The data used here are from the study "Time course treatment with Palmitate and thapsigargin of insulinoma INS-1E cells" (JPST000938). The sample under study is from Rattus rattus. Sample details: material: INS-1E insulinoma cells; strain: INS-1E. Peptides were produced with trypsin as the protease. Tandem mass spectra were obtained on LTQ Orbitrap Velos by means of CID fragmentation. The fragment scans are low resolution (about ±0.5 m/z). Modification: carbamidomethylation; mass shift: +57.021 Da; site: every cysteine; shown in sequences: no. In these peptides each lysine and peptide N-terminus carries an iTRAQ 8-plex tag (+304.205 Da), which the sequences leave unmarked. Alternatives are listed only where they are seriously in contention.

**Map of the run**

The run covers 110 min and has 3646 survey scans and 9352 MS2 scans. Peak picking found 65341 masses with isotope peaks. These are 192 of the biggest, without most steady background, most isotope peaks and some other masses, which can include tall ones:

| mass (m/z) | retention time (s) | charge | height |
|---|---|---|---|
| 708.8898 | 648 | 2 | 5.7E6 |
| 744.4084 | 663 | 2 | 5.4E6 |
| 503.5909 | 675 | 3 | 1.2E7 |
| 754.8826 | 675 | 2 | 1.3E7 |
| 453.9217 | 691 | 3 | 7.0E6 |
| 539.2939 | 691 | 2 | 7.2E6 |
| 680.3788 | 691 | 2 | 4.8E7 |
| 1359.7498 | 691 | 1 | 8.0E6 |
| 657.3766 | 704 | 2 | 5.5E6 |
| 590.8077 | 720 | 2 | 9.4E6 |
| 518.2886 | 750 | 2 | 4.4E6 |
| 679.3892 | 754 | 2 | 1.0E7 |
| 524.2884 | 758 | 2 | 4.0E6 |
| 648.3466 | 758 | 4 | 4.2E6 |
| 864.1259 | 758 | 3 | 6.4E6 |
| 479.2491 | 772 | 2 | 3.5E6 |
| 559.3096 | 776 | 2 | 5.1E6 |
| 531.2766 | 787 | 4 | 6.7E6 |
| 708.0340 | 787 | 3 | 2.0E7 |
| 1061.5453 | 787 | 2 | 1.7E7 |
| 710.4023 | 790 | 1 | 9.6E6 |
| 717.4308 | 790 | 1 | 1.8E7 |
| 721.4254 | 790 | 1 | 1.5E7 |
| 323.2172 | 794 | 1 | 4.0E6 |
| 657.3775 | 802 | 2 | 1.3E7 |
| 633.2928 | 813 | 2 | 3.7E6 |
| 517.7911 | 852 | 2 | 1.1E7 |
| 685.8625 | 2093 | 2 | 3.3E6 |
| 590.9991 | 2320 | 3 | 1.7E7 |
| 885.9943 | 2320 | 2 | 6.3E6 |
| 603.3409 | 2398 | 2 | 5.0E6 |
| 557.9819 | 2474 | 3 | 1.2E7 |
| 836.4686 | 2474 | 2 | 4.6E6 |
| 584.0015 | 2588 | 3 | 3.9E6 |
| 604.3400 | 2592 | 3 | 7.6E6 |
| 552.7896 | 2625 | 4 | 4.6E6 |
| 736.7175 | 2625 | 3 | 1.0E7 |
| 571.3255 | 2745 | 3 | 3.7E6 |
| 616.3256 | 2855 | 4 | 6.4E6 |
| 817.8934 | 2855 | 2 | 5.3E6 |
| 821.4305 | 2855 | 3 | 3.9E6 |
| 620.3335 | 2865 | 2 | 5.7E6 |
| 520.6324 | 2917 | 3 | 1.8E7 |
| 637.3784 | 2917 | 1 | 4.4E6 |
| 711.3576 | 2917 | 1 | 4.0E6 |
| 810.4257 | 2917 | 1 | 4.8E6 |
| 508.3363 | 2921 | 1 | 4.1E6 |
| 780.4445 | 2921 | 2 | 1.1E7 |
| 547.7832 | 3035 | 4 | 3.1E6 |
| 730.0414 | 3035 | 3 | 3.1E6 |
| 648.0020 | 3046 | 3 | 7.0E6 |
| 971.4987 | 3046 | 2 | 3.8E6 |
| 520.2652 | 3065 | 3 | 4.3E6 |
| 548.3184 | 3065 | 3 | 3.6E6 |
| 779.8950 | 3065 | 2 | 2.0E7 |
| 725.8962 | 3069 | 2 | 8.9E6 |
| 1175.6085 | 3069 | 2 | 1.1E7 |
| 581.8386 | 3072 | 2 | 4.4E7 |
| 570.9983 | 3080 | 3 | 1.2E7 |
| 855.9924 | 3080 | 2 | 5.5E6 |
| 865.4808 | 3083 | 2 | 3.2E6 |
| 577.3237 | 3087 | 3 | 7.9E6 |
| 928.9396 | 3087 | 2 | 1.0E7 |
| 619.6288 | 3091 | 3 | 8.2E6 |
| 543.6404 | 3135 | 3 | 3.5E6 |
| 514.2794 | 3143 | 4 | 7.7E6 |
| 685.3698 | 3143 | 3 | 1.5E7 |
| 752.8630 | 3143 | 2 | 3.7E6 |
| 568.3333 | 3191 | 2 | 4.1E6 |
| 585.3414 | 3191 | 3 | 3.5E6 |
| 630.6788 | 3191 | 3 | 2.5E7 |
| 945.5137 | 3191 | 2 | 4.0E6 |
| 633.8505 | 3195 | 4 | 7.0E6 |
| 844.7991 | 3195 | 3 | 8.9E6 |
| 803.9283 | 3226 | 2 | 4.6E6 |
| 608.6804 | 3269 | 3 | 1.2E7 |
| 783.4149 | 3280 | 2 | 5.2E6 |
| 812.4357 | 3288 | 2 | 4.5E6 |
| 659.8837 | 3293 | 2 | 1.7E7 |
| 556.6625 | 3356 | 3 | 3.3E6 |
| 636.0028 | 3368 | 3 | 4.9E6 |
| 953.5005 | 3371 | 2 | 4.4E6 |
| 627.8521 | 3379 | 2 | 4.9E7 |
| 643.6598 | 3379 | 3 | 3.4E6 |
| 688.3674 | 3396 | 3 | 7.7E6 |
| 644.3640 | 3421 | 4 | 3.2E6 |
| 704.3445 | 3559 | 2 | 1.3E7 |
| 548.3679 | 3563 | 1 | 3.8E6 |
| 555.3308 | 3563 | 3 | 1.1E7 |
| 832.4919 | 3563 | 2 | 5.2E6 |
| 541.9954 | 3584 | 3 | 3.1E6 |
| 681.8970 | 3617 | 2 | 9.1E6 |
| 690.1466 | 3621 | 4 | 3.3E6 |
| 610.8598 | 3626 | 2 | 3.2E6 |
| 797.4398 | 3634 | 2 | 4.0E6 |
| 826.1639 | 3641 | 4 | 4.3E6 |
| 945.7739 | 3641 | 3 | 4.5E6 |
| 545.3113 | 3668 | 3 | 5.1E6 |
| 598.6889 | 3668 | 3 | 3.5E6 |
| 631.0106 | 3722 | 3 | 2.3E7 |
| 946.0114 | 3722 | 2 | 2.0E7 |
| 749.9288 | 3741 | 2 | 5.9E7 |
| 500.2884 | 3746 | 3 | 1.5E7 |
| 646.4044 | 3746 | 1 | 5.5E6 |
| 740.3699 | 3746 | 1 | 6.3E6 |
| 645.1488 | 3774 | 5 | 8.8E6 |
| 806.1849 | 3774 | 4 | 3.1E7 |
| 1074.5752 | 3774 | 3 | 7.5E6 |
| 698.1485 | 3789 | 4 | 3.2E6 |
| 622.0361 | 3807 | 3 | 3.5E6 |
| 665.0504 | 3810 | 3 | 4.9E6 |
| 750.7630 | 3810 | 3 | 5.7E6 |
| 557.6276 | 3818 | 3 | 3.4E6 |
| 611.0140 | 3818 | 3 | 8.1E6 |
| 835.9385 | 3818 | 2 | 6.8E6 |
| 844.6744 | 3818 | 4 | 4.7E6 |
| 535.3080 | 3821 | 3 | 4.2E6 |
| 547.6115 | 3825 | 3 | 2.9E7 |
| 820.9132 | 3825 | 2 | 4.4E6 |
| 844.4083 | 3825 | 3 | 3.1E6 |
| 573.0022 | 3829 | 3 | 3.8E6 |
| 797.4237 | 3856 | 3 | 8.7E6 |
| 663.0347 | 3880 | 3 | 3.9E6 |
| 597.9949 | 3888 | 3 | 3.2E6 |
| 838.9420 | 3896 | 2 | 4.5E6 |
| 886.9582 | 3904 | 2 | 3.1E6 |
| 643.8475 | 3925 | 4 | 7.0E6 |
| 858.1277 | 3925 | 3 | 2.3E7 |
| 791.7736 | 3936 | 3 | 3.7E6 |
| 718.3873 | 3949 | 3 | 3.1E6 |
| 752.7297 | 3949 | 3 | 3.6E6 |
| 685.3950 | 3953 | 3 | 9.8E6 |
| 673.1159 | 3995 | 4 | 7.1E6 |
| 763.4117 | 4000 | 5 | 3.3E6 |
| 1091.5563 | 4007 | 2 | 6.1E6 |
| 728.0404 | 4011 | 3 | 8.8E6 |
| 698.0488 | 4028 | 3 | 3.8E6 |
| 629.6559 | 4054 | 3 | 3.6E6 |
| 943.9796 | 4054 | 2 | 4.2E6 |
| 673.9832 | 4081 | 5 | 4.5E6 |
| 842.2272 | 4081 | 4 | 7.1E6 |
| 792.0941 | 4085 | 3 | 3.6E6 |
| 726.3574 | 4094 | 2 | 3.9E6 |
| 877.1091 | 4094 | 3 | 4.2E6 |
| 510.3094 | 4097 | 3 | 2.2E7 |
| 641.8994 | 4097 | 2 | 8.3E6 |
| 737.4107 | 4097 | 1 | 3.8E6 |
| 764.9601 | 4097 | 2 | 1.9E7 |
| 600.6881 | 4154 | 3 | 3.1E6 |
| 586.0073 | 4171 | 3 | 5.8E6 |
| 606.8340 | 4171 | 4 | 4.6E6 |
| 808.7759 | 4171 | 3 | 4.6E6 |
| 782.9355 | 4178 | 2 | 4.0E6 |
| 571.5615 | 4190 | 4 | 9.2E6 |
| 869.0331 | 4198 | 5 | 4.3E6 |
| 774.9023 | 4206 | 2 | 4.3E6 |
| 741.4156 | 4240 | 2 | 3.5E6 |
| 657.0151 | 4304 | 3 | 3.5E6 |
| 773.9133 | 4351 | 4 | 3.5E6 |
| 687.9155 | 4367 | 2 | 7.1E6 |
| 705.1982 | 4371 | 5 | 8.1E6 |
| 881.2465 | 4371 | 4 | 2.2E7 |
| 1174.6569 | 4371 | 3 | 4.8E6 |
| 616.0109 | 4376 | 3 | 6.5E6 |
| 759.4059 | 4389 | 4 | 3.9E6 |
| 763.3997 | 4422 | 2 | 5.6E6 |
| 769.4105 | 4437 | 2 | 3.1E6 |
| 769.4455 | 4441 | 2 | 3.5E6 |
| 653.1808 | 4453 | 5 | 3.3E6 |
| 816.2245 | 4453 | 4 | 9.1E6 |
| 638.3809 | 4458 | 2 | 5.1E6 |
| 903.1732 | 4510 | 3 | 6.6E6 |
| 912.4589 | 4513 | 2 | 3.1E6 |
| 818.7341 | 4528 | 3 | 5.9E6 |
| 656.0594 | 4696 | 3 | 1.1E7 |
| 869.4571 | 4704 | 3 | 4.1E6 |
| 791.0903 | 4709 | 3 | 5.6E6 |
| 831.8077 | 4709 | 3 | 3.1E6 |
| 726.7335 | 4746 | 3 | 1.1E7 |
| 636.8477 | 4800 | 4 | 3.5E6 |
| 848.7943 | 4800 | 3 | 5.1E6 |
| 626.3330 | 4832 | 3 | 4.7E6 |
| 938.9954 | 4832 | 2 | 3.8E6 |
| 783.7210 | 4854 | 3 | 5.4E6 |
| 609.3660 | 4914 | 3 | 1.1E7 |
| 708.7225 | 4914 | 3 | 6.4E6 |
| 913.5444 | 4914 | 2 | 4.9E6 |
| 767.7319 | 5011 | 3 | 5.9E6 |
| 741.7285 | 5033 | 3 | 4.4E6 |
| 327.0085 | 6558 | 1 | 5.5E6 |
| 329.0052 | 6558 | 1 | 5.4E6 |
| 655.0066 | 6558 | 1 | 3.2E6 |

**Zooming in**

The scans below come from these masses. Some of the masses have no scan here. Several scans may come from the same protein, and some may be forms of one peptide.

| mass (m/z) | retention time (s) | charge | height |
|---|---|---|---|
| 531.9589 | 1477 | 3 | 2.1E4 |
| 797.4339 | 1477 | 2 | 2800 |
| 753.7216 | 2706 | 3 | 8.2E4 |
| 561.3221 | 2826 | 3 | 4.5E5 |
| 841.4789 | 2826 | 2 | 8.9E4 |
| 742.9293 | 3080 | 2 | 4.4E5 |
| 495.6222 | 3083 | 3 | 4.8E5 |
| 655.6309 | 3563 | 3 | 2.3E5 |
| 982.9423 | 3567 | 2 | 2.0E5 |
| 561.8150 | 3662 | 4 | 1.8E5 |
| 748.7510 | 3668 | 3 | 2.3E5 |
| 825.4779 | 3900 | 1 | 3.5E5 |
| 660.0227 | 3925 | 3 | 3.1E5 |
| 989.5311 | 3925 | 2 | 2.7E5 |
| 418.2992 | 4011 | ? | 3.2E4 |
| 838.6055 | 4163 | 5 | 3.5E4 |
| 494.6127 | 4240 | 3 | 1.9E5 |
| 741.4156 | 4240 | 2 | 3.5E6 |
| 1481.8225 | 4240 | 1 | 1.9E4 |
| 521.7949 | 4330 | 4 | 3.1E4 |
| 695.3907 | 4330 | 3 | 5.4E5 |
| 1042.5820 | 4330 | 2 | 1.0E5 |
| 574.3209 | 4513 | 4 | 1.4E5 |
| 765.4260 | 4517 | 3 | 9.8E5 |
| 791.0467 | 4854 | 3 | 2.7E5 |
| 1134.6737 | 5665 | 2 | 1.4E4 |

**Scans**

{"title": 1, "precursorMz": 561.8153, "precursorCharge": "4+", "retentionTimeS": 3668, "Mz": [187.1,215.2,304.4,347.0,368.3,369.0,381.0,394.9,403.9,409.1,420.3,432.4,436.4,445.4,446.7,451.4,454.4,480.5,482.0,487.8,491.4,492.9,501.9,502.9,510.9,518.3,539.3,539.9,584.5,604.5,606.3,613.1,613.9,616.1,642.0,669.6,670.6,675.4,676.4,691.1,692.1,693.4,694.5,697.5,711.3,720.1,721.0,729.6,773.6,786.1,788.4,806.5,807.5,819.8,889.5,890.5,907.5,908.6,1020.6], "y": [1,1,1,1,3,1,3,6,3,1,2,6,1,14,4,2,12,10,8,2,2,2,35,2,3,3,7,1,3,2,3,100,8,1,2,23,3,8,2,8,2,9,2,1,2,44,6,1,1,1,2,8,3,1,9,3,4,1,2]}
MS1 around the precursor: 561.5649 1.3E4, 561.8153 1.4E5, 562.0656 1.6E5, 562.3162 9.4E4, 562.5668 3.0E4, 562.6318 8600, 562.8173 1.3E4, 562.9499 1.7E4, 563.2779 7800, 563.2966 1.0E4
Peak labels: 368.3 is y3++ | 420.3 is b1+ | 432.4 is y4++ | 454.4 is b6++ | 480.5 is y9+++ | 482.0 is y5++ | 501.9 is b7-H2O++ | 510.9 is b7++ | 584.5 is b8++ | 606.3 is b3+ | 613.1 is y7++ | 642.0 is b9++ | 669.6 is y8++ | 675.4 is b4-H2O+ | 676.4 is b4-H2O+ isotope | 693.4 is b4+ | 694.5 is b4+ isotope | 720.1 is y9++ | 806.5 is b5+ | 807.5 is b5+ isotope | 889.5 is b6-H2O+ | 890.5 is b6-H2O+ isotope | 907.5 is b6+ | 908.6 is b6+ isotope | 1020.6 is b7+
Peptide matches:
- DADSITLFDVQQKR | 99%
From: Coatomer subunit alpha (Copa, G3V6T1, Rattus norvegicus)

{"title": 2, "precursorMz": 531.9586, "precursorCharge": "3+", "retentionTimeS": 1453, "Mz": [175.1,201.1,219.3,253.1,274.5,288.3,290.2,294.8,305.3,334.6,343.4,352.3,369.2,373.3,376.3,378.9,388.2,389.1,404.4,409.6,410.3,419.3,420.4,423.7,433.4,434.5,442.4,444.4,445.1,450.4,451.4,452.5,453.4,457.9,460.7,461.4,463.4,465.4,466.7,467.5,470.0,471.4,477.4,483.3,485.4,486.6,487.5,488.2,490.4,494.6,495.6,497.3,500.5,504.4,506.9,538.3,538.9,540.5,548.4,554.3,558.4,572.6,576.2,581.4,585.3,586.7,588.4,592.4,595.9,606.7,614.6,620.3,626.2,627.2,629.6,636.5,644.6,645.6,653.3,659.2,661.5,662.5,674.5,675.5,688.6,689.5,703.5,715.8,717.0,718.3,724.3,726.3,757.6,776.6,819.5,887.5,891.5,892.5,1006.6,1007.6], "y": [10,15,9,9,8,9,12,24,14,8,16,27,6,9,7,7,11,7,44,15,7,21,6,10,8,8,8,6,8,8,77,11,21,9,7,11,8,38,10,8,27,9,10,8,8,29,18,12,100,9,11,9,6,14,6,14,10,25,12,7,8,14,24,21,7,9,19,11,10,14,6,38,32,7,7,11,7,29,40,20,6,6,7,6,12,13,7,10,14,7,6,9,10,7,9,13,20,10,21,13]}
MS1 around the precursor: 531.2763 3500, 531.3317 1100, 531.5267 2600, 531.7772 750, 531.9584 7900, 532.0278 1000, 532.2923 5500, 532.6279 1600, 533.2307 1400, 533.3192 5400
Peak labels: 294.8 is y2++ | 376.3 is a1+ | 404.4 is b1+ | 433.4 is y1-H2O+ | 451.4 is y1+ | 452.5 is y1+ isotope | 453.4 is y5++ | 538.3 is y7++ | 548.4 is a3+ | 558.4 is b3-H2O+ | 572.6 is b8++ | 588.4 is y2+ | 595.9 is y8++ | 689.5 is b4+ | 703.5 is y3+ | 776.6 is b5+ | 891.5 is b6+ | 892.5 is b6+ isotope | 1006.6 is b7+ | 1007.6 is b7+ isotope
Peptide matches:
- VDGLSDDHK | 99%
From: Ras-related GTP-binding protein (Rragc, A0ABK0LH83, Rattus norvegicus)

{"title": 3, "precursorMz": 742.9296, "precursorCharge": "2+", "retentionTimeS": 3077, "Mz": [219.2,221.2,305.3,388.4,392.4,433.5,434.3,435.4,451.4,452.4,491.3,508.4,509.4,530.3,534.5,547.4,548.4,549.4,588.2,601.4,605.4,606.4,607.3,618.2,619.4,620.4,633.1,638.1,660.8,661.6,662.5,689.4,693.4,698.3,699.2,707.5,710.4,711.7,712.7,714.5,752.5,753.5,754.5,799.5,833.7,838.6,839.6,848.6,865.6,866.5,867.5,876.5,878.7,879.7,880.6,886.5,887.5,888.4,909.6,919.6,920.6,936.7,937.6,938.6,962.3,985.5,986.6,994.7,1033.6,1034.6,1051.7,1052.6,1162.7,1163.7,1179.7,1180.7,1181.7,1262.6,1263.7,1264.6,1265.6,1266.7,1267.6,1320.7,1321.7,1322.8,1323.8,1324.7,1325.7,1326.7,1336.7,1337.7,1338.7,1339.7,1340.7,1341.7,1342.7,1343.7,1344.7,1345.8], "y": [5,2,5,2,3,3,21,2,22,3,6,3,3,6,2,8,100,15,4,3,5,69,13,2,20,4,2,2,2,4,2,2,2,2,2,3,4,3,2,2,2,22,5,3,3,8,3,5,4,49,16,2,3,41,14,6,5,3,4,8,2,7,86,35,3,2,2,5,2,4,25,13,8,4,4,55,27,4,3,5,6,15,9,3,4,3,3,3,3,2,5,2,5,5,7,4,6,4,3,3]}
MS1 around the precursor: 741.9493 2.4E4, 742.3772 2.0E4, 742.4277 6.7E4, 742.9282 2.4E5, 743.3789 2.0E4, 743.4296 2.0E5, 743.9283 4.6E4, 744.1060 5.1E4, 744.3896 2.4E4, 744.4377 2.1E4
Peak labels: 434.3 is b1+ | 435.4 is b1+ isotope | 451.4 is y1+ | 452.4 is y1+ isotope | 491.3 is b2+ | 548.4 is y2+ | 549.4 is y2+ isotope | 606.4 is b3+ | 607.3 is b3+ isotope | 619.4 is y3+ | 620.4 is y3+ isotope | 714.5 is y4-H2O+ | 753.5 is b4+ | 754.5 is b4+ isotope | 838.6 is a5+ | 866.5 is b5+ | 867.5 is b5+ isotope | 879.7 is y5+ | 880.6 is y5+ isotope | 909.6 is a6+ | 919.6 is b6-H2O+ | 920.6 is b6-H2O+ isotope | 937.6 is b6+ | 938.6 is b6+ isotope | 994.7 is y6+ | 1033.6 is y7-H2O+ | 1034.6 is b7+ | 1051.7 is y7+ | 1052.6 is y7+ isotope
Peptide matches:
- EGDFLAPK | 99%
From: Carbohydrate-responsive element-binding protein (Mlxipl, Q8VIP2, Rattus norvegicus)

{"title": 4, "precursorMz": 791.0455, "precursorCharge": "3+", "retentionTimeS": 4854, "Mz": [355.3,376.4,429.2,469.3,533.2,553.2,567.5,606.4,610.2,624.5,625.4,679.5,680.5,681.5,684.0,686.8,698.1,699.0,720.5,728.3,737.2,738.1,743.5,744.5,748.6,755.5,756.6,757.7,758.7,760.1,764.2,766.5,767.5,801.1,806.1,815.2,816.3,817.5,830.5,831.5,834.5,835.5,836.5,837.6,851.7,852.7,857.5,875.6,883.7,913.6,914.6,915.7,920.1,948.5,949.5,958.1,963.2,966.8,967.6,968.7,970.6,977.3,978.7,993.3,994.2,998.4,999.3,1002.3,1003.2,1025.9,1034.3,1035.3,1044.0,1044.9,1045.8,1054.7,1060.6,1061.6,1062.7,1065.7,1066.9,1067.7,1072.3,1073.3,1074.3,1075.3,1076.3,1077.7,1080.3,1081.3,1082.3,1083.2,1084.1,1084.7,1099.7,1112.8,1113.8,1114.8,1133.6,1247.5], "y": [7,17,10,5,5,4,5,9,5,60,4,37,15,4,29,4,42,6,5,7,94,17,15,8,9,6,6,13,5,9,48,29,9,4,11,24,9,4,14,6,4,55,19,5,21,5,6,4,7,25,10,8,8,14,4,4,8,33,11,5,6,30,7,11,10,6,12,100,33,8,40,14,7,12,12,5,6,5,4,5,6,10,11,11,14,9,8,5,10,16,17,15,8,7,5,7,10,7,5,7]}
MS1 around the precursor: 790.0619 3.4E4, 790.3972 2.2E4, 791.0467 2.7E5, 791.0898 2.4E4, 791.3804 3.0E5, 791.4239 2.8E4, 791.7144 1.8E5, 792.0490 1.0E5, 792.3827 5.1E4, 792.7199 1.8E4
Peak labels: 376.4 is b1+ | 533.2 is y4+ | 606.4 is b3+ | 624.5 is b8++ | 698.1 is b9++ | 720.5 is b4+ | 743.5 is y6+ | 744.5 is y6+ isotope | 806.1 is b11-H2O++ | 815.2 is b11++ | 830.5 is y7+ | 831.5 is y7+ isotope | 857.5 is b5+ | 883.7 is y14++ | 920.1 is b13++ | 970.6 is b6+ | 977.3 is b14++ or y8+ | 1025.9 is b15++ | 1133.6 is b7+ | 1247.5 is b8+
Peptide matches:
- ATENDIYNFFSPLNPM(ox)R with a sodium ion in place of a proton (+21.982 Da); the site is not settled | 30%
- ATENDIYNFFSPLNP(ox)MR plus a sodium ion in place of a proton (+21.982 Da), site not determined | 10%
From: Heterogeneous nuclear ribonucleoprotein H2 (Hnrnph2, Q6AY09, Rattus norvegicus), if the peptide is right

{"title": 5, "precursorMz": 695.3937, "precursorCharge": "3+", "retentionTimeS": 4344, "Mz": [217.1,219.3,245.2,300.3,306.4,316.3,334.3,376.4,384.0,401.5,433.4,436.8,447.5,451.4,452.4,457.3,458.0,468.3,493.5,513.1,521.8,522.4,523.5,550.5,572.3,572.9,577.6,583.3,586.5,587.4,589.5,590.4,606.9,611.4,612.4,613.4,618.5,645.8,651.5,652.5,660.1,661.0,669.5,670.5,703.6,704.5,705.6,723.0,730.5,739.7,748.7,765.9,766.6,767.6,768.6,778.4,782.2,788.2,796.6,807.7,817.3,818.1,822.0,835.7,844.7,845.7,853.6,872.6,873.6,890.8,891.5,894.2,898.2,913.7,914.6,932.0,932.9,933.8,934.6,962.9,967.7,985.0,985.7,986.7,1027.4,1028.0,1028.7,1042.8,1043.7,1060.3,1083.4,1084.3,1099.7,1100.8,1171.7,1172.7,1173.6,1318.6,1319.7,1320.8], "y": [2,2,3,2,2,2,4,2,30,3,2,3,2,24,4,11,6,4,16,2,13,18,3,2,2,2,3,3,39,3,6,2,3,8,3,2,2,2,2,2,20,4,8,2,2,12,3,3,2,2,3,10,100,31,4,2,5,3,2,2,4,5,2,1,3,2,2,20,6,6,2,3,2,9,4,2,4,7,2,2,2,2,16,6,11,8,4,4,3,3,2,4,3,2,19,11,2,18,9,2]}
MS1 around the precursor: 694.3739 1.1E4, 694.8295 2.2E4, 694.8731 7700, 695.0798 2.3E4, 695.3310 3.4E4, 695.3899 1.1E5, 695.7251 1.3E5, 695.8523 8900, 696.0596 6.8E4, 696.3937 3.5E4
Peak labels: 376.4 is b1+ | 384.0 is y4++ | 451.4 is y1+ | 452.4 is y1+ isotope | 457.3 is y5++ | 493.5 is b7++ | 521.8 is b8++ or y6++ | 550.5 is y7++ | 586.5 is b9++ | 589.5 is b3+ | 590.4 is b3+ isotope | 606.9 is y8++ | 660.1 is b10++ | 669.5 is y3+ | 670.5 is y3+ isotope | 704.5 is b4+ | 705.6 is b4+ isotope | 766.6 is y4+ | 767.6 is y4+ isotope | 782.2 is b12++ | 872.6 is b6+ | 873.6 is b6+ isotope | 913.7 is y5+ | 914.6 is y5+ isotope | 985.7 is b7+ | 986.7 is b7+ isotope | 1099.7 is y7+ | 1100.8 is y7+ isotope | 1171.7 is b9+ | 1172.7 is b9+ isotope
Peptide matches:
- ANVDPALGEFPFAK | 99%
From: Zinc finger CCHC domain-containing protein 9 (Zcchc9, Q5XII6, Rattus norvegicus)

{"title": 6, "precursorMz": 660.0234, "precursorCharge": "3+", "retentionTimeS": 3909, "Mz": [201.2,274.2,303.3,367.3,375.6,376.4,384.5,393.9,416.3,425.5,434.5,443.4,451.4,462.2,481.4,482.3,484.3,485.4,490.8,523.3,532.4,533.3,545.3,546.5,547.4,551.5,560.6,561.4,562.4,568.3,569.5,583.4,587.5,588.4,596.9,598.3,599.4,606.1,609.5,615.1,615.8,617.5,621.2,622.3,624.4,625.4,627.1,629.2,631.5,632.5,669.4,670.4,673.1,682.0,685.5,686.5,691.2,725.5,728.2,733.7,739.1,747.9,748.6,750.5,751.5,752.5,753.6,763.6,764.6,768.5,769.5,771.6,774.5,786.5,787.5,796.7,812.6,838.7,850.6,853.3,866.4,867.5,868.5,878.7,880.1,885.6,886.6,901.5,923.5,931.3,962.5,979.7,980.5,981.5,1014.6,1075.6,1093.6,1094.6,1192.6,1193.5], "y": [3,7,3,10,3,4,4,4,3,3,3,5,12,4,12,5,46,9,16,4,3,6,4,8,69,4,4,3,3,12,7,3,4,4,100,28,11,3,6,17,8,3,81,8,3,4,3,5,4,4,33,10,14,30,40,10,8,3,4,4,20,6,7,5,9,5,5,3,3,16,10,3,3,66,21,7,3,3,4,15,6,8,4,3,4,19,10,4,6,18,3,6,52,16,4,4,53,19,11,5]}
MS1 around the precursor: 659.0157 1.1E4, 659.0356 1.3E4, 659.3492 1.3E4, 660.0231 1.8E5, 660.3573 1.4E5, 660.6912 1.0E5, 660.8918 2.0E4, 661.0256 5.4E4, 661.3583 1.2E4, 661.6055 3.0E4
Peak labels: 274.2 is y2+ | 376.4 is b1+ | 443.4 is y8++ | 484.3 is y4+ | 485.4 is y4+ isotope | 490.8 is y9-H2O++ or b7++ | 523.3 is b2+ | 547.4 is b8++ | 596.9 is b9++ | 598.3 is y5+ | 599.4 is y5+ isotope | 682.0 is b11-H2O++ | 685.5 is y6+ | 686.5 is y6+ isotope | 739.1 is b12-H2O++ | 747.9 is b12++ | 751.5 is b4+ | 752.5 is b4+ isotope | 768.5 is y7-H2O+ | 786.5 is y7+ | 787.5 is y7+ isotope | 853.3 is b14++ | 866.4 is b5+ | 885.6 is y8+ | 886.6 is y8+ isotope | 923.5 is b6+ | 931.3 is b15++ | 962.5 is b7-H2O+ | 980.5 is b7+ | 981.5 is b7+ isotope | 1093.6 is b8+ | 1094.6 is b8+ isotope | 1192.6 is b9+ | 1193.5 is b9+ isotope
Peptide matches:
- AM(ox)VEN(deam)GGLVTSNPLRV | 98%
From: Very long-chain specific acyl-CoA dehydrogenase, mitochondrial (Acadvl, P45953, Rattus norvegicus)

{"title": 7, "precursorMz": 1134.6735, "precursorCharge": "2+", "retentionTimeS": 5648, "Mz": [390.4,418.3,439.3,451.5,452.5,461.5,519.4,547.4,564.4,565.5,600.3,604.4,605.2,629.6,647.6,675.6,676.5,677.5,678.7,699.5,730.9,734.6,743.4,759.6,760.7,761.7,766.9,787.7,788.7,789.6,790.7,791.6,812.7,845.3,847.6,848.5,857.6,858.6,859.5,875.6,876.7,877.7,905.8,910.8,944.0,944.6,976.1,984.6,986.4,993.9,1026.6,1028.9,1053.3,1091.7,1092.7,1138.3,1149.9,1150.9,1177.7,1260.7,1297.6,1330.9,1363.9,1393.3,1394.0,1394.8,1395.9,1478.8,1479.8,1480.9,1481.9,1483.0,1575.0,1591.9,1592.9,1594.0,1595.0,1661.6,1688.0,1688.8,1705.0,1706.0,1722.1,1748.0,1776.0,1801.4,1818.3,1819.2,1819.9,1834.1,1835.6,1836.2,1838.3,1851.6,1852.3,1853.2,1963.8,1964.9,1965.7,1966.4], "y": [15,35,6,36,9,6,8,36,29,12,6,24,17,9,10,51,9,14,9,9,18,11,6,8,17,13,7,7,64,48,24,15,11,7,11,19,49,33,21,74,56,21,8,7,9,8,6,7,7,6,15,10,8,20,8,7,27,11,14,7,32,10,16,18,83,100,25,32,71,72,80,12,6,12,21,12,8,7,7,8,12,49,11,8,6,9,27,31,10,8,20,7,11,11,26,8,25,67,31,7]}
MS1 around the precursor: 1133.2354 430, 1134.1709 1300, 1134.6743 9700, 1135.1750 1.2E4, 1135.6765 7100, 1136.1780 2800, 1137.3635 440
Peak labels: 390.4 is a1+ | 418.3 is b1+ | 451.5 is y1+ | 452.5 is y1+ isotope | 519.4 is a2+ | 547.4 is b2+ | 564.4 is y2+ | 565.5 is y2+ isotope | 647.6 is a3+ | 675.6 is b3+ | 676.5 is b3+ isotope | 677.5 is y3+ | 760.7 is a4+ | 788.7 is b4+ | 847.6 is a5+ | 857.6 is b5-H2O+ | 858.6 is b5-H2O+ isotope | 875.6 is b5+ | 905.8 is y5+ | 944.6 is a6+ | 1149.9 is y7+ | 1150.9 is y7+ isotope | 1363.9 is b9+ | 1394.0 is y9+ | 1478.8 is b10+ | 1480.9 is y10+ | 1481.9 is y10+ isotope | 1575.0 is b11-NH3+ | 1591.9 is b11+ | 1688.0 is b12-NH3+ | 1705.0 is b12+ | 1722.1 is y12+ | 1818.3 is b13+ | 1819.2 is b13+ isotope | 1834.1 is y13-NH3+
Peptide matches:
- IEQLSPFPFDLLLK | 99%
From: 2-oxoglutarate dehydrogenase complex component E1 (Ogdh, Q5XI78, Rattus norvegicus)

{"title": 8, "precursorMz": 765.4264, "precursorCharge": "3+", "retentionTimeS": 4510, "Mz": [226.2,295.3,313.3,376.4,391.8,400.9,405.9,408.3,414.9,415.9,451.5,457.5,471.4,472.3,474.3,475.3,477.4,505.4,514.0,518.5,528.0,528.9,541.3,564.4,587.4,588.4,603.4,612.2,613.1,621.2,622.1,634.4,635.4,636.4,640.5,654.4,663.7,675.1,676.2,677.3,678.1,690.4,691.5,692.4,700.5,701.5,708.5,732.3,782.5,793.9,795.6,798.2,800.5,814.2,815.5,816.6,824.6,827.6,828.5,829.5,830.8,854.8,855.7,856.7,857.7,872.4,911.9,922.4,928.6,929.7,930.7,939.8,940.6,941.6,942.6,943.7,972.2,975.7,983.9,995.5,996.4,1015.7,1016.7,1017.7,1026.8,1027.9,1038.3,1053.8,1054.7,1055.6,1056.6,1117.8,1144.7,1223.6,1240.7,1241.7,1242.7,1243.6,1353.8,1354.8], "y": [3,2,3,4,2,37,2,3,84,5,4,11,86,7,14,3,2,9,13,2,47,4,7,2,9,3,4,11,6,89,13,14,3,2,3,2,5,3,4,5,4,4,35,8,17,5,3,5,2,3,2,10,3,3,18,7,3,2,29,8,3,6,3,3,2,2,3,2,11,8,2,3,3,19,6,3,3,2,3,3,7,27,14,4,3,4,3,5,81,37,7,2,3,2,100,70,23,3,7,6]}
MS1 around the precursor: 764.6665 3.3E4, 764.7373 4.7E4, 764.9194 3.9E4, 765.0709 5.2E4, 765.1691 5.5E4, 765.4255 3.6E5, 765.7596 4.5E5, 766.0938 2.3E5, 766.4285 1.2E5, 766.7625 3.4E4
Peak labels: 376.4 is b1+ | 414.9 is b5++ | 471.4 is b6++ | 474.3 is y4+ | 475.3 is y4+ isotope | 477.4 is a2+ | 505.4 is b2+ | 528.0 is b7++ | 587.4 is y5+ | 588.4 is y5+ isotope | 612.2 is y11-H2O++ | 621.2 is y11++ | 634.4 is b3+ | 635.4 is b3+ isotope | 691.5 is b4+ | 692.4 is b4+ isotope | 700.5 is y6+ | 701.5 is y6+ isotope | 798.2 is b12++ | 815.5 is y7+ | 816.6 is y7+ isotope | 828.5 is b5+ | 829.5 is b5+ isotope | 928.6 is y8+ | 929.7 is y8+ isotope | 941.6 is b6+ | 942.6 is b6+ isotope | 1015.7 is y9+ | 1016.7 is y9+ isotope | 1054.7 is b7+ | 1055.6 is b7+ isotope | 1240.7 is y11+ | 1241.7 is y11+ isotope | 1353.8 is y12+ | 1354.8 is y12+ isotope
Peptide matches:
- AEEGHLIPQSLDLIGLER | 99%
From: Tyrosyl-DNA phosphodiesterase 2 (Tdp2, Q3T1H5, Rattus norvegicus)

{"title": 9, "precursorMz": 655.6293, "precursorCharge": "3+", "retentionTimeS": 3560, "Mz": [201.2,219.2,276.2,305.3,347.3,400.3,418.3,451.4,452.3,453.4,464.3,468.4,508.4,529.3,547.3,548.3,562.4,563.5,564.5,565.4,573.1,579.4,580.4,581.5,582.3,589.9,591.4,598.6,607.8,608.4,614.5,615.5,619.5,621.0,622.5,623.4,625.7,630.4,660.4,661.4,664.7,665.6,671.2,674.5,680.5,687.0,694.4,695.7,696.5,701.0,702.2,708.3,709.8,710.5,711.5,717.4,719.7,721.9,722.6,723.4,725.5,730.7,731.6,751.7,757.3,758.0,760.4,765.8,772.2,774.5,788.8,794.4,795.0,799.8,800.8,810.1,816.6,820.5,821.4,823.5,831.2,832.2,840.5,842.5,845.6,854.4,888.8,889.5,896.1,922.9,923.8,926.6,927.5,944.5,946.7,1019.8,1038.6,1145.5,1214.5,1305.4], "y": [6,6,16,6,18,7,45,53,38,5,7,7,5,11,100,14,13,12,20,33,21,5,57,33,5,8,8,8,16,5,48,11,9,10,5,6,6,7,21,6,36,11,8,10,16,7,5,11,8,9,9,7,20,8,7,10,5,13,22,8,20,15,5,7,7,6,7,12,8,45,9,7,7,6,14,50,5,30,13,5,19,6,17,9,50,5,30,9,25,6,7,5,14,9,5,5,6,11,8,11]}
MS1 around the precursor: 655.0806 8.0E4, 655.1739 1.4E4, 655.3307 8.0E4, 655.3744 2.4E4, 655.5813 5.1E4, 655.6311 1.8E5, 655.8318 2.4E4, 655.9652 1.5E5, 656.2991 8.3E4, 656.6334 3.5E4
Peak labels: 276.2 is y2+ | 347.3 is y3+ | 400.3 is y4-H2O+ | 418.3 is y4+ | 529.3 is y5-H2O+ | 547.3 is y5+ | 548.3 is y5+ isotope | 564.5 is b6-H2O++ | 565.4 is b2+ | 621.0 is y10++ | 660.4 is y6+ | 661.4 is y6+ isotope | 701.0 is y11++ or b8-H2O++ | 709.8 is b8++ | 725.5 is b3+ | 757.3 is y12++ | 774.5 is b9++ | 810.1 is b10++ | 820.5 is y7+ | 821.4 is y7+ isotope | 840.5 is b4+ | 845.6 is b11++ | 896.1 is b12++ | 927.5 is b5+ | 1038.6 is y8+ | 1145.5 is b6+
Peptide matches:
- M(ox)LCDSW(diox)CIEAATR | 90%
From: Very long-chain specific acyl-CoA dehydrogenase, mitochondrial (Acadvl, P45953, Rattus norvegicus)

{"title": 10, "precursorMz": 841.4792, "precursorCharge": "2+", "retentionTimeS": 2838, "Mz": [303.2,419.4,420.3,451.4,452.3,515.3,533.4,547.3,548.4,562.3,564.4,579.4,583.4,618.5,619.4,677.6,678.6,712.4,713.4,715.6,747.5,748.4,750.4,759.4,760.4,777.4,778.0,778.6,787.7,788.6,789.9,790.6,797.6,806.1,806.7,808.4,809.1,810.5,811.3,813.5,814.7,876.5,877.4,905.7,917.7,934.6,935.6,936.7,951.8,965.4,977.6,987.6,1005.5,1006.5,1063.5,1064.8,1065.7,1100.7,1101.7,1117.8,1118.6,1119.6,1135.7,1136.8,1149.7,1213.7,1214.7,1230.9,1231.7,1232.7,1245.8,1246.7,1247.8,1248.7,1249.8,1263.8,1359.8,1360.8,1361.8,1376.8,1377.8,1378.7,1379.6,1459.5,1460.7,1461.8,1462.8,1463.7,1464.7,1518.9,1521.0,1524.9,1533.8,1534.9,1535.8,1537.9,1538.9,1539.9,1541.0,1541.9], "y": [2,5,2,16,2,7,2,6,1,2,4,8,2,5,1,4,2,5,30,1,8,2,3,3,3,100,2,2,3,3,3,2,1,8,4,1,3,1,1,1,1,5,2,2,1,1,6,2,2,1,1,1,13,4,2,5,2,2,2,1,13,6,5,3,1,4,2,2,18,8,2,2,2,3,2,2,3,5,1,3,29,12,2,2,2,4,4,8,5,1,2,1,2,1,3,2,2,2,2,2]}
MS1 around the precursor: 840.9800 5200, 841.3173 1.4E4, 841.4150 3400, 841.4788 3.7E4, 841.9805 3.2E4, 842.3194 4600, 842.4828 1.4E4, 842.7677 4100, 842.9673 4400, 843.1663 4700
Peak labels: 419.4 is b1+ | 420.3 is b1+ isotope | 451.4 is y1+ | 452.3 is y1+ isotope | 547.3 is b2+ | 548.4 is b2+ isotope | 564.4 is y2+ | 618.5 is b3+ | 619.4 is b3+ isotope | 677.6 is y3+ | 678.6 is y3+ isotope | 747.5 is b4+ | 748.4 is b4+ isotope | 788.6 is y4-H2O+ | 806.7 is y4+ | 876.5 is b5+ | 877.4 is b5+ isotope | 935.6 is y5+ | 936.7 is y5+ isotope | 1005.5 is b6+ | 1006.5 is b6+ isotope | 1064.8 is y6+ | 1065.7 is y6+ isotope | 1100.7 is b7-H2O+ | 1118.6 is b7+ | 1119.6 is b7+ isotope | 1135.7 is y7+ | 1136.8 is y7+ isotope | 1213.7 is b8-H2O+ | 1231.7 is b8+ | 1232.7 is b8+ isotope
Peptide matches:
- NQAEEELIK | 99%
From: Myc box-dependent-interacting protein 1 (Bin1, O08839, Rattus norvegicus)

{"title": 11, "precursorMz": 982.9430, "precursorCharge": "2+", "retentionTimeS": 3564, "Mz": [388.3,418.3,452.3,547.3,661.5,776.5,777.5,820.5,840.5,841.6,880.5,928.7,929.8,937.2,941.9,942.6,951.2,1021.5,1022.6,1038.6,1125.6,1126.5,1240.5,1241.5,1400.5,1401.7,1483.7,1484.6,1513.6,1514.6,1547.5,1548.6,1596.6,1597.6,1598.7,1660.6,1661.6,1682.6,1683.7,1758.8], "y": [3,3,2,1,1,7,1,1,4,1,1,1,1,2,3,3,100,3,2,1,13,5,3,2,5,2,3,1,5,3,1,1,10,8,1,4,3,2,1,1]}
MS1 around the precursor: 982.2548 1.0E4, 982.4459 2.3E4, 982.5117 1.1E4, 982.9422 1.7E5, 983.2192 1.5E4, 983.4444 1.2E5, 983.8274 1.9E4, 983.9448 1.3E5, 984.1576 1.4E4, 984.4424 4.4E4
Peak labels: 418.3 is y4+ | 452.3 is b1+ | 840.5 is b4+ | 841.6 is b4+ isotope | 1021.5 is y8-NH3+ | 1022.6 is y8-NH3+ isotope | 1125.6 is y9+ | 1126.5 is y9+ isotope | 1240.5 is y10+ | 1241.5 is y10+ isotope | 1513.6 is y12+ | 1514.6 is y12+ isotope
Peptide matches:
- M(ox)LCDSW(diox)CIEAATR | 40%
From: Very long-chain specific acyl-CoA dehydrogenase, mitochondrial (Acadvl, P45953, Rattus norvegicus), if the peptide is right

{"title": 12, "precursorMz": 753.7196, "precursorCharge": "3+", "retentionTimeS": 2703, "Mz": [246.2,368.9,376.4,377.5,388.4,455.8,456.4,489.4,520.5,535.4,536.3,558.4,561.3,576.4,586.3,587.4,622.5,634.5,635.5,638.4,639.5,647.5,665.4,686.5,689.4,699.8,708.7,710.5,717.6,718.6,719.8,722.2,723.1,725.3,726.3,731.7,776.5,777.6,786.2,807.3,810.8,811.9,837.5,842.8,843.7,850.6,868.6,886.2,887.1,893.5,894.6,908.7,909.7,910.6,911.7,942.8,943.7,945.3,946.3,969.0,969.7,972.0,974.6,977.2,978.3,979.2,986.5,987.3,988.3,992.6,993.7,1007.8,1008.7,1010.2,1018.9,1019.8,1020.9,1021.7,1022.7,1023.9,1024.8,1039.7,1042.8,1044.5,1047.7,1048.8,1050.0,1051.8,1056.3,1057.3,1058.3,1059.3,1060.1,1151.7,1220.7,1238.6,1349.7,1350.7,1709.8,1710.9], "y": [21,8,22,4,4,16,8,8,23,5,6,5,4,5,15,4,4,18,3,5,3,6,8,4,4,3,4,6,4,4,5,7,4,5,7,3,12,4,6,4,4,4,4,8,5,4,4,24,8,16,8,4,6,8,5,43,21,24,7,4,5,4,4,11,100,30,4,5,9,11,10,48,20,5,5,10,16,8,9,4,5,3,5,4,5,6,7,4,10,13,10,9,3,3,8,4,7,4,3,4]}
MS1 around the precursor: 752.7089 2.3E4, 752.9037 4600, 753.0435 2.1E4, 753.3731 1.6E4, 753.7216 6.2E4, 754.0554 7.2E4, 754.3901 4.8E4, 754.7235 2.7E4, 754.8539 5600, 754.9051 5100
Peak labels: 246.2 is y2+ | 376.4 is b1+ | 377.5 is b1+ isotope | 455.8 is y9++ | 489.4 is b2+ | 520.5 is y10++ | 558.4 is b3-H2O+ | 586.3 is y6+ | 587.4 is y6+ isotope | 634.5 is y12++ | 647.5 is b4+ | 776.5 is b5+ | 777.6 is b5+ isotope | 837.5 is b13++ | 886.2 is y17++ | 893.5 is y9-NH3+ | 894.6 is y9-NH3+ isotope | 910.6 is y9+ | 911.7 is y9+ isotope | 942.8 is y18++ | 974.6 is b7-H2O+ | 992.6 is b7+ | 1007.8 is b17++ | 1039.7 is y10+ | 1151.7 is y11-NH3+ | 1220.7 is b9+ | 1349.7 is b10+ | 1350.7 is b10+ isotope
Peptide matches:
- ALSAESEVEEPARGPGEAR | 99%
From: Zinc finger protein 513 (Znf513, Q5FWU5, Rattus norvegicus)

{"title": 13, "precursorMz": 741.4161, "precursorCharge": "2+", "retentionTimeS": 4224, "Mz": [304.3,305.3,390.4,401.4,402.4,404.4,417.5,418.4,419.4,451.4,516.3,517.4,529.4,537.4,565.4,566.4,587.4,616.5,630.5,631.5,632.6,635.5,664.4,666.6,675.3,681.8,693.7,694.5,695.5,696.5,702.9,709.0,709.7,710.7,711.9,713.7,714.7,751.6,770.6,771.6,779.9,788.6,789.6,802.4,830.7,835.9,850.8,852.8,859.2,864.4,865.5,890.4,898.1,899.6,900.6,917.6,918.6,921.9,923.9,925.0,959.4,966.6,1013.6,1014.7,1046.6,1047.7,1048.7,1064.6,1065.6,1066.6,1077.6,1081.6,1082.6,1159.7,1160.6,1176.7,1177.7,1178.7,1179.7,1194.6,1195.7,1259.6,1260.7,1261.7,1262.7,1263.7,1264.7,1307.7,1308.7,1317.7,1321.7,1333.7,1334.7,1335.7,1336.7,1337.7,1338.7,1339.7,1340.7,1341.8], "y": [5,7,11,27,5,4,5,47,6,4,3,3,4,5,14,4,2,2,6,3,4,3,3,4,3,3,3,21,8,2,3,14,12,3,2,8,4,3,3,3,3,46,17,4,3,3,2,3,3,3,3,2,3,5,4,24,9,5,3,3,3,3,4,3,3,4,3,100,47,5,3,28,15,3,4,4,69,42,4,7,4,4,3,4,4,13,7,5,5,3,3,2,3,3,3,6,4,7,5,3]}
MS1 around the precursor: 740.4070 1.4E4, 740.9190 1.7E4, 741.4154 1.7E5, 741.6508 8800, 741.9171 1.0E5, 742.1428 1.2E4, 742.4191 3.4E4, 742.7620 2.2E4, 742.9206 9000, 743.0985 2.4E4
Peak labels: 390.4 is a1+ | 401.4 is y3+ | 402.4 is y3+ isotope | 418.4 is b1+ | 419.4 is b1+ isotope | 516.3 is y4+ | 537.4 is a2+ | 565.4 is b2+ | 566.4 is b2+ isotope | 630.5 is y5+ | 666.6 is a3+ | 694.5 is b3+ | 695.5 is b3+ isotope | 751.6 is b4+ | 770.6 is y7-H2O+ | 771.6 is y7-NH3+ | 788.6 is y7+ | 789.6 is y7+ isotope | 899.6 is y8-H2O+ | 917.6 is y8+ | 918.6 is y8+ isotope | 966.6 is b6+ | 1046.6 is y9-H2O+ | 1047.7 is y9-NH3+ | 1048.7 is y9-NH3+ isotope | 1064.6 is y9+ | 1065.6 is y9+ isotope | 1081.6 is b7+ | 1082.6 is b7+ isotope | 1176.7 is b8-H2O+ | 1177.7 is b8-NH3+ | 1178.7 is b8-NH3+ isotope | 1194.6 is b8+ | 1195.7 is b8+ isotope
Peptide matches:
- IFEGTNDILR | 99%
From: Very long-chain specific acyl-CoA dehydrogenase, mitochondrial (Acadvl, P45953, Rattus norvegicus)

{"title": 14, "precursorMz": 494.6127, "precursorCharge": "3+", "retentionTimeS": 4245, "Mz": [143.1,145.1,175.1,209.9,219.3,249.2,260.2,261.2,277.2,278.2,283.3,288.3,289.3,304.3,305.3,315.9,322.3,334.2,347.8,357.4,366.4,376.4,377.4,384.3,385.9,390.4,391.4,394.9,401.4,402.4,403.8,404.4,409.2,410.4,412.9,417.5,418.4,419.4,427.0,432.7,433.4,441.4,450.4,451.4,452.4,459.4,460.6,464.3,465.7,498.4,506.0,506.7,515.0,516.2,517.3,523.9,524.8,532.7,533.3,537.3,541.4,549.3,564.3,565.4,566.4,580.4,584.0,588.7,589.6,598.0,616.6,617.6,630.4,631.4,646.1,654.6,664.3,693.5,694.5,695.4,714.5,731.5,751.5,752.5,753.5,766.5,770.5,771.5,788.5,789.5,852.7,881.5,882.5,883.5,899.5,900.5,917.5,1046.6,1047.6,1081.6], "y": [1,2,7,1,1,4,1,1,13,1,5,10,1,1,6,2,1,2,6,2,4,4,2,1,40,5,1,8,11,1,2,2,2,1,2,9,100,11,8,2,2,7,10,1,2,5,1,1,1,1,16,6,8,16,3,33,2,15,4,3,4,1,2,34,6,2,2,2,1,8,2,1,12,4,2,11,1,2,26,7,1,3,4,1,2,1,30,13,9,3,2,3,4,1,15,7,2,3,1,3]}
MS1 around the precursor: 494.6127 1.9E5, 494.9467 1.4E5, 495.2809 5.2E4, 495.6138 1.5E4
Same neutral mass as scan 13, at another charge and at about the same time. Shared peaks include that scan's b2+, b3+, b4+, b7+, y3+, y4+, y5+ and y7+.
Peak labels: 175.1 is y1+ | 288.3 is y2+ | 366.4 is y6++ | 385.9 is y7-H2O++ | 390.4 is a1+ | 394.9 is y7++ | 401.4 is y3+ | 402.4 is y3+ isotope | 418.4 is b1+ | 419.4 is b1+ isotope | 427.0 is b5++ | 450.4 is y8-H2O++ | 459.4 is y8++ | 516.2 is y4+ | 517.3 is y4+ isotope | 523.9 is y9-H2O++ | 532.7 is y9++ or b7-H2O++ | 541.4 is b7++ | 565.4 is b2+ | 566.4 is b2+ isotope | 598.0 is b8++ | 630.4 is y5+ | 631.4 is y5+ isotope | 654.6 is b9++ | 694.5 is b3+ | 695.4 is b3+ isotope | 731.5 is y6+ | 751.5 is b4+ | 752.5 is b4+ isotope | 788.5 is y7+ | 789.5 is y7+ isotope | 899.5 is y8-H2O+ | 1046.6 is y9-H2O+ | 1047.6 is y9-H2O+ isotope | 1081.6 is b7+
Peptide matches:
- IFEGTNDILR | 99%
From: Very long-chain specific acyl-CoA dehydrogenase, mitochondrial (Acadvl, P45953, Rattus norvegicus)

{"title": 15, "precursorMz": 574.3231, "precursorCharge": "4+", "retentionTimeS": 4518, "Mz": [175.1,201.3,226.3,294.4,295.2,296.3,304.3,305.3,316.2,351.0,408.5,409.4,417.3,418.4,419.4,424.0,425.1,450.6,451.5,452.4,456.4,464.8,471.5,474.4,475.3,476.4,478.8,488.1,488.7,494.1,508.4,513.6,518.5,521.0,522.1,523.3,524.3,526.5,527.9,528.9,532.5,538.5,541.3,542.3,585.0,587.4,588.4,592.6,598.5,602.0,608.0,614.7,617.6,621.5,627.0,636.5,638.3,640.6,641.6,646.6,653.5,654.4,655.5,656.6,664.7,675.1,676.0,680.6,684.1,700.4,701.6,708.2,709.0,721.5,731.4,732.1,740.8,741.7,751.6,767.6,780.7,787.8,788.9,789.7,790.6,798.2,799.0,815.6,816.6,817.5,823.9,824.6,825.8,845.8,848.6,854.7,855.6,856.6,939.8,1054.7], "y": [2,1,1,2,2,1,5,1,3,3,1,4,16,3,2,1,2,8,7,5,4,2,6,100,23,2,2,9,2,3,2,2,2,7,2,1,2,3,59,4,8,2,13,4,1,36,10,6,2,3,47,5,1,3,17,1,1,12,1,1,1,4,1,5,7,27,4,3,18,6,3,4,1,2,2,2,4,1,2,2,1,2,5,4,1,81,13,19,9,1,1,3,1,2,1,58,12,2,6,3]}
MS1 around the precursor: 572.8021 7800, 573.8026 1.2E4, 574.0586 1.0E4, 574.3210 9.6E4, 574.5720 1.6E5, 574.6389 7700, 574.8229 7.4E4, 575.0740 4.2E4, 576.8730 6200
The same neutral mass as scan 8, at another charge and at about the same time. Recurring here: scan 8's b7+, b7++, b12++, y4+, y5+ and y7+.
Peak labels: 304.3 is y2+ | 417.3 is y3+ | 418.4 is y3+ isotope | 456.4 is y4-H2O+ | 474.4 is y4+ | 475.3 is y4+ isotope | 527.9 is b7++ | 587.4 is y5+ | 588.4 is y5+ isotope | 640.6 is b9++ | 675.1 is b10-H2O++ | 684.1 is b10++ | 798.2 is b12++ | 815.6 is y7+ | 816.6 is y7+ isotope | 854.7 is b13++ | 1054.7 is b7+
Peptide matches:
- AEEGHLIPQSLDLIGLER | 99%
From: Tyrosyl-DNA phosphodiesterase 2 (Tdp2, Q3T1H5, Rattus norvegicus)

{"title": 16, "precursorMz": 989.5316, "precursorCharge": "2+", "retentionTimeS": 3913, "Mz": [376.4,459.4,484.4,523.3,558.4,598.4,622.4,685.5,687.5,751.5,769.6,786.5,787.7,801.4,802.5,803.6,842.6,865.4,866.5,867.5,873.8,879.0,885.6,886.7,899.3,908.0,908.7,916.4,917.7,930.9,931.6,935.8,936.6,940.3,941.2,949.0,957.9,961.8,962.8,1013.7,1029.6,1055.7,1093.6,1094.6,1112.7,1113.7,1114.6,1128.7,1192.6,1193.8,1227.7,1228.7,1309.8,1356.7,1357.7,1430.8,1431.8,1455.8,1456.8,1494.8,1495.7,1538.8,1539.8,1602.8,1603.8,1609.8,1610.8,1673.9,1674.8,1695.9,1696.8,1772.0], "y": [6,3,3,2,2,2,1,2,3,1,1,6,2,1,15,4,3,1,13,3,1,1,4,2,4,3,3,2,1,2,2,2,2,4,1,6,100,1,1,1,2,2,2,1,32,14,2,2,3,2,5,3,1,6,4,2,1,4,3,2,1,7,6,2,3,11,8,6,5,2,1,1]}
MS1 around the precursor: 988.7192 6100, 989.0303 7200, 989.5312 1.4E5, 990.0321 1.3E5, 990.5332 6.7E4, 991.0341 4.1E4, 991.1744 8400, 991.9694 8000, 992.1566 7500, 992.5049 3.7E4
Same neutral mass as scan 6, at another charge and at about the same time. The peaks in common include scan 6's b5+, b8+, b9+, y4+, y5+, y6+, y7+ and y8+.
Peak labels: 376.4 is b1+ | 484.4 is y4+ | 598.4 is y5+ | 622.4 is b3+ | 685.5 is y6+ | 786.5 is y7+ | 787.7 is y7+ isotope | 866.5 is b5+ | 885.6 is y8+ | 886.7 is y8+ isotope | 1093.6 is b8+ | 1112.7 is y11+ | 1113.7 is y11+ isotope | 1192.6 is b9+ | 1193.8 is b9+ isotope | 1227.7 is y12+ | 1228.7 is y12+ isotope | 1356.7 is y13+ | 1357.7 is y13+ isotope | 1455.8 is y14+ | 1456.8 is y14+ isotope | 1494.8 is b12+ | 1495.7 is b12+ isotope | 1602.8 is y15+ | 1603.8 is y15+ isotope
Peptide matches:
- AM(ox)VEN(deam)GGLVTSNPLRV | 99%
From: Very long-chain specific acyl-CoA dehydrogenase, mitochondrial (Acadvl, P45953, Rattus norvegicus)

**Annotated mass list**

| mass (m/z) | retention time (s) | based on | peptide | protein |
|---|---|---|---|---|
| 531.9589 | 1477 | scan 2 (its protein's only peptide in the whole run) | VDGLSDDHK | Rragc (rests on one peptide) |
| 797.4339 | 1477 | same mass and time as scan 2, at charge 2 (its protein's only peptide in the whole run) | VDGLSDDHK | Rragc (rests on one peptide) |
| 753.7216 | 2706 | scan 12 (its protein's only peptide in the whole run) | ALSAESEVEEPARGPGEAR | Znf513 (rests on one peptide) |
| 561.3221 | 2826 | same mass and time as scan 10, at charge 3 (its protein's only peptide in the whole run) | NQAEEELIK | Bin1 (rests on one peptide) |
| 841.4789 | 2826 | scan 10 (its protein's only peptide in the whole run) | NQAEEELIK | Bin1 (rests on one peptide) |
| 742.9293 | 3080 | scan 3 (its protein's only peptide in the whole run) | EGDFLAPK | Mlxipl (rests on one peptide) |
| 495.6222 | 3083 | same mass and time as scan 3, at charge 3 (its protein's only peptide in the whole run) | EGDFLAPK | Mlxipl (rests on one peptide) |
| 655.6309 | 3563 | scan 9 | M(ox)LCDSW(diox)CIEAATR | Acadvl |
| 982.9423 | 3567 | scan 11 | M(ox)LCDSW(diox)CIEAATR (only a guess) | Acadvl, if the peptide is right |
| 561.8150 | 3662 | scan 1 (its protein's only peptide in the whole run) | DADSITLFDVQQKR | Copa (rests on one peptide) |
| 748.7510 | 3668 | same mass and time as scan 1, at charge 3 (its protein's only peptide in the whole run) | DADSITLFDVQQKR | Copa (rests on one peptide) |
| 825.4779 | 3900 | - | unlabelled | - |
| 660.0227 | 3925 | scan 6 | AM(ox)VEN(deam)GGLVTSNPLRV | Acadvl |
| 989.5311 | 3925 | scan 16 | AM(ox)VEN(deam)GGLVTSNPLRV | Acadvl |
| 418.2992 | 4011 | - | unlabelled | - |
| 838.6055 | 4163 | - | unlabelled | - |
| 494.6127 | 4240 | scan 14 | IFEGTNDILR | Acadvl |
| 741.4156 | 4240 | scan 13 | IFEGTNDILR | Acadvl |
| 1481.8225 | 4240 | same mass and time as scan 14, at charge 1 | IFEGTNDILR | Acadvl |
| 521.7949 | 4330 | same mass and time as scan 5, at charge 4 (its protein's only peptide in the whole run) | ANVDPALGEFPFAK | Zcchc9 (rests on one peptide) |
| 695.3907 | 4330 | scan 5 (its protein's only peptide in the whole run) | ANVDPALGEFPFAK | Zcchc9 (rests on one peptide) |
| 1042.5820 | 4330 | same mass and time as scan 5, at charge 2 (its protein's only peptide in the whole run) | ANVDPALGEFPFAK | Zcchc9 (rests on one peptide) |
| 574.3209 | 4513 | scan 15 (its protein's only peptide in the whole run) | AEEGHLIPQSLDLIGLER | Tdp2 (rests on one peptide) |
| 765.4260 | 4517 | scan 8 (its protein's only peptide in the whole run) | AEEGHLIPQSLDLIGLER | Tdp2 (rests on one peptide) |
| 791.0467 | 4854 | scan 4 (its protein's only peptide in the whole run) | ATENDIYNFFSPLNPM(ox)R with a sodium ion in place of a proton (+21.982 Da) (unlocalised) (only a guess) | Hnrnph2, if the peptide is right (rests on one peptide) |
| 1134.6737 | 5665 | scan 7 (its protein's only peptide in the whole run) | IEQLSPFPFDLLLK | Ogdh (rests on one peptide) |

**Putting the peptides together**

- Scans 6, 9, 13, 14 and 16: 3 peptides of Very long-chain specific acyl-CoA dehydrogenase, mitochondrial (Acadvl, P45953, Rattus norvegicus). These scans cover residues 460-469, 601-613 and 640-655 of its 655 residues. Scan 11 may belong here too.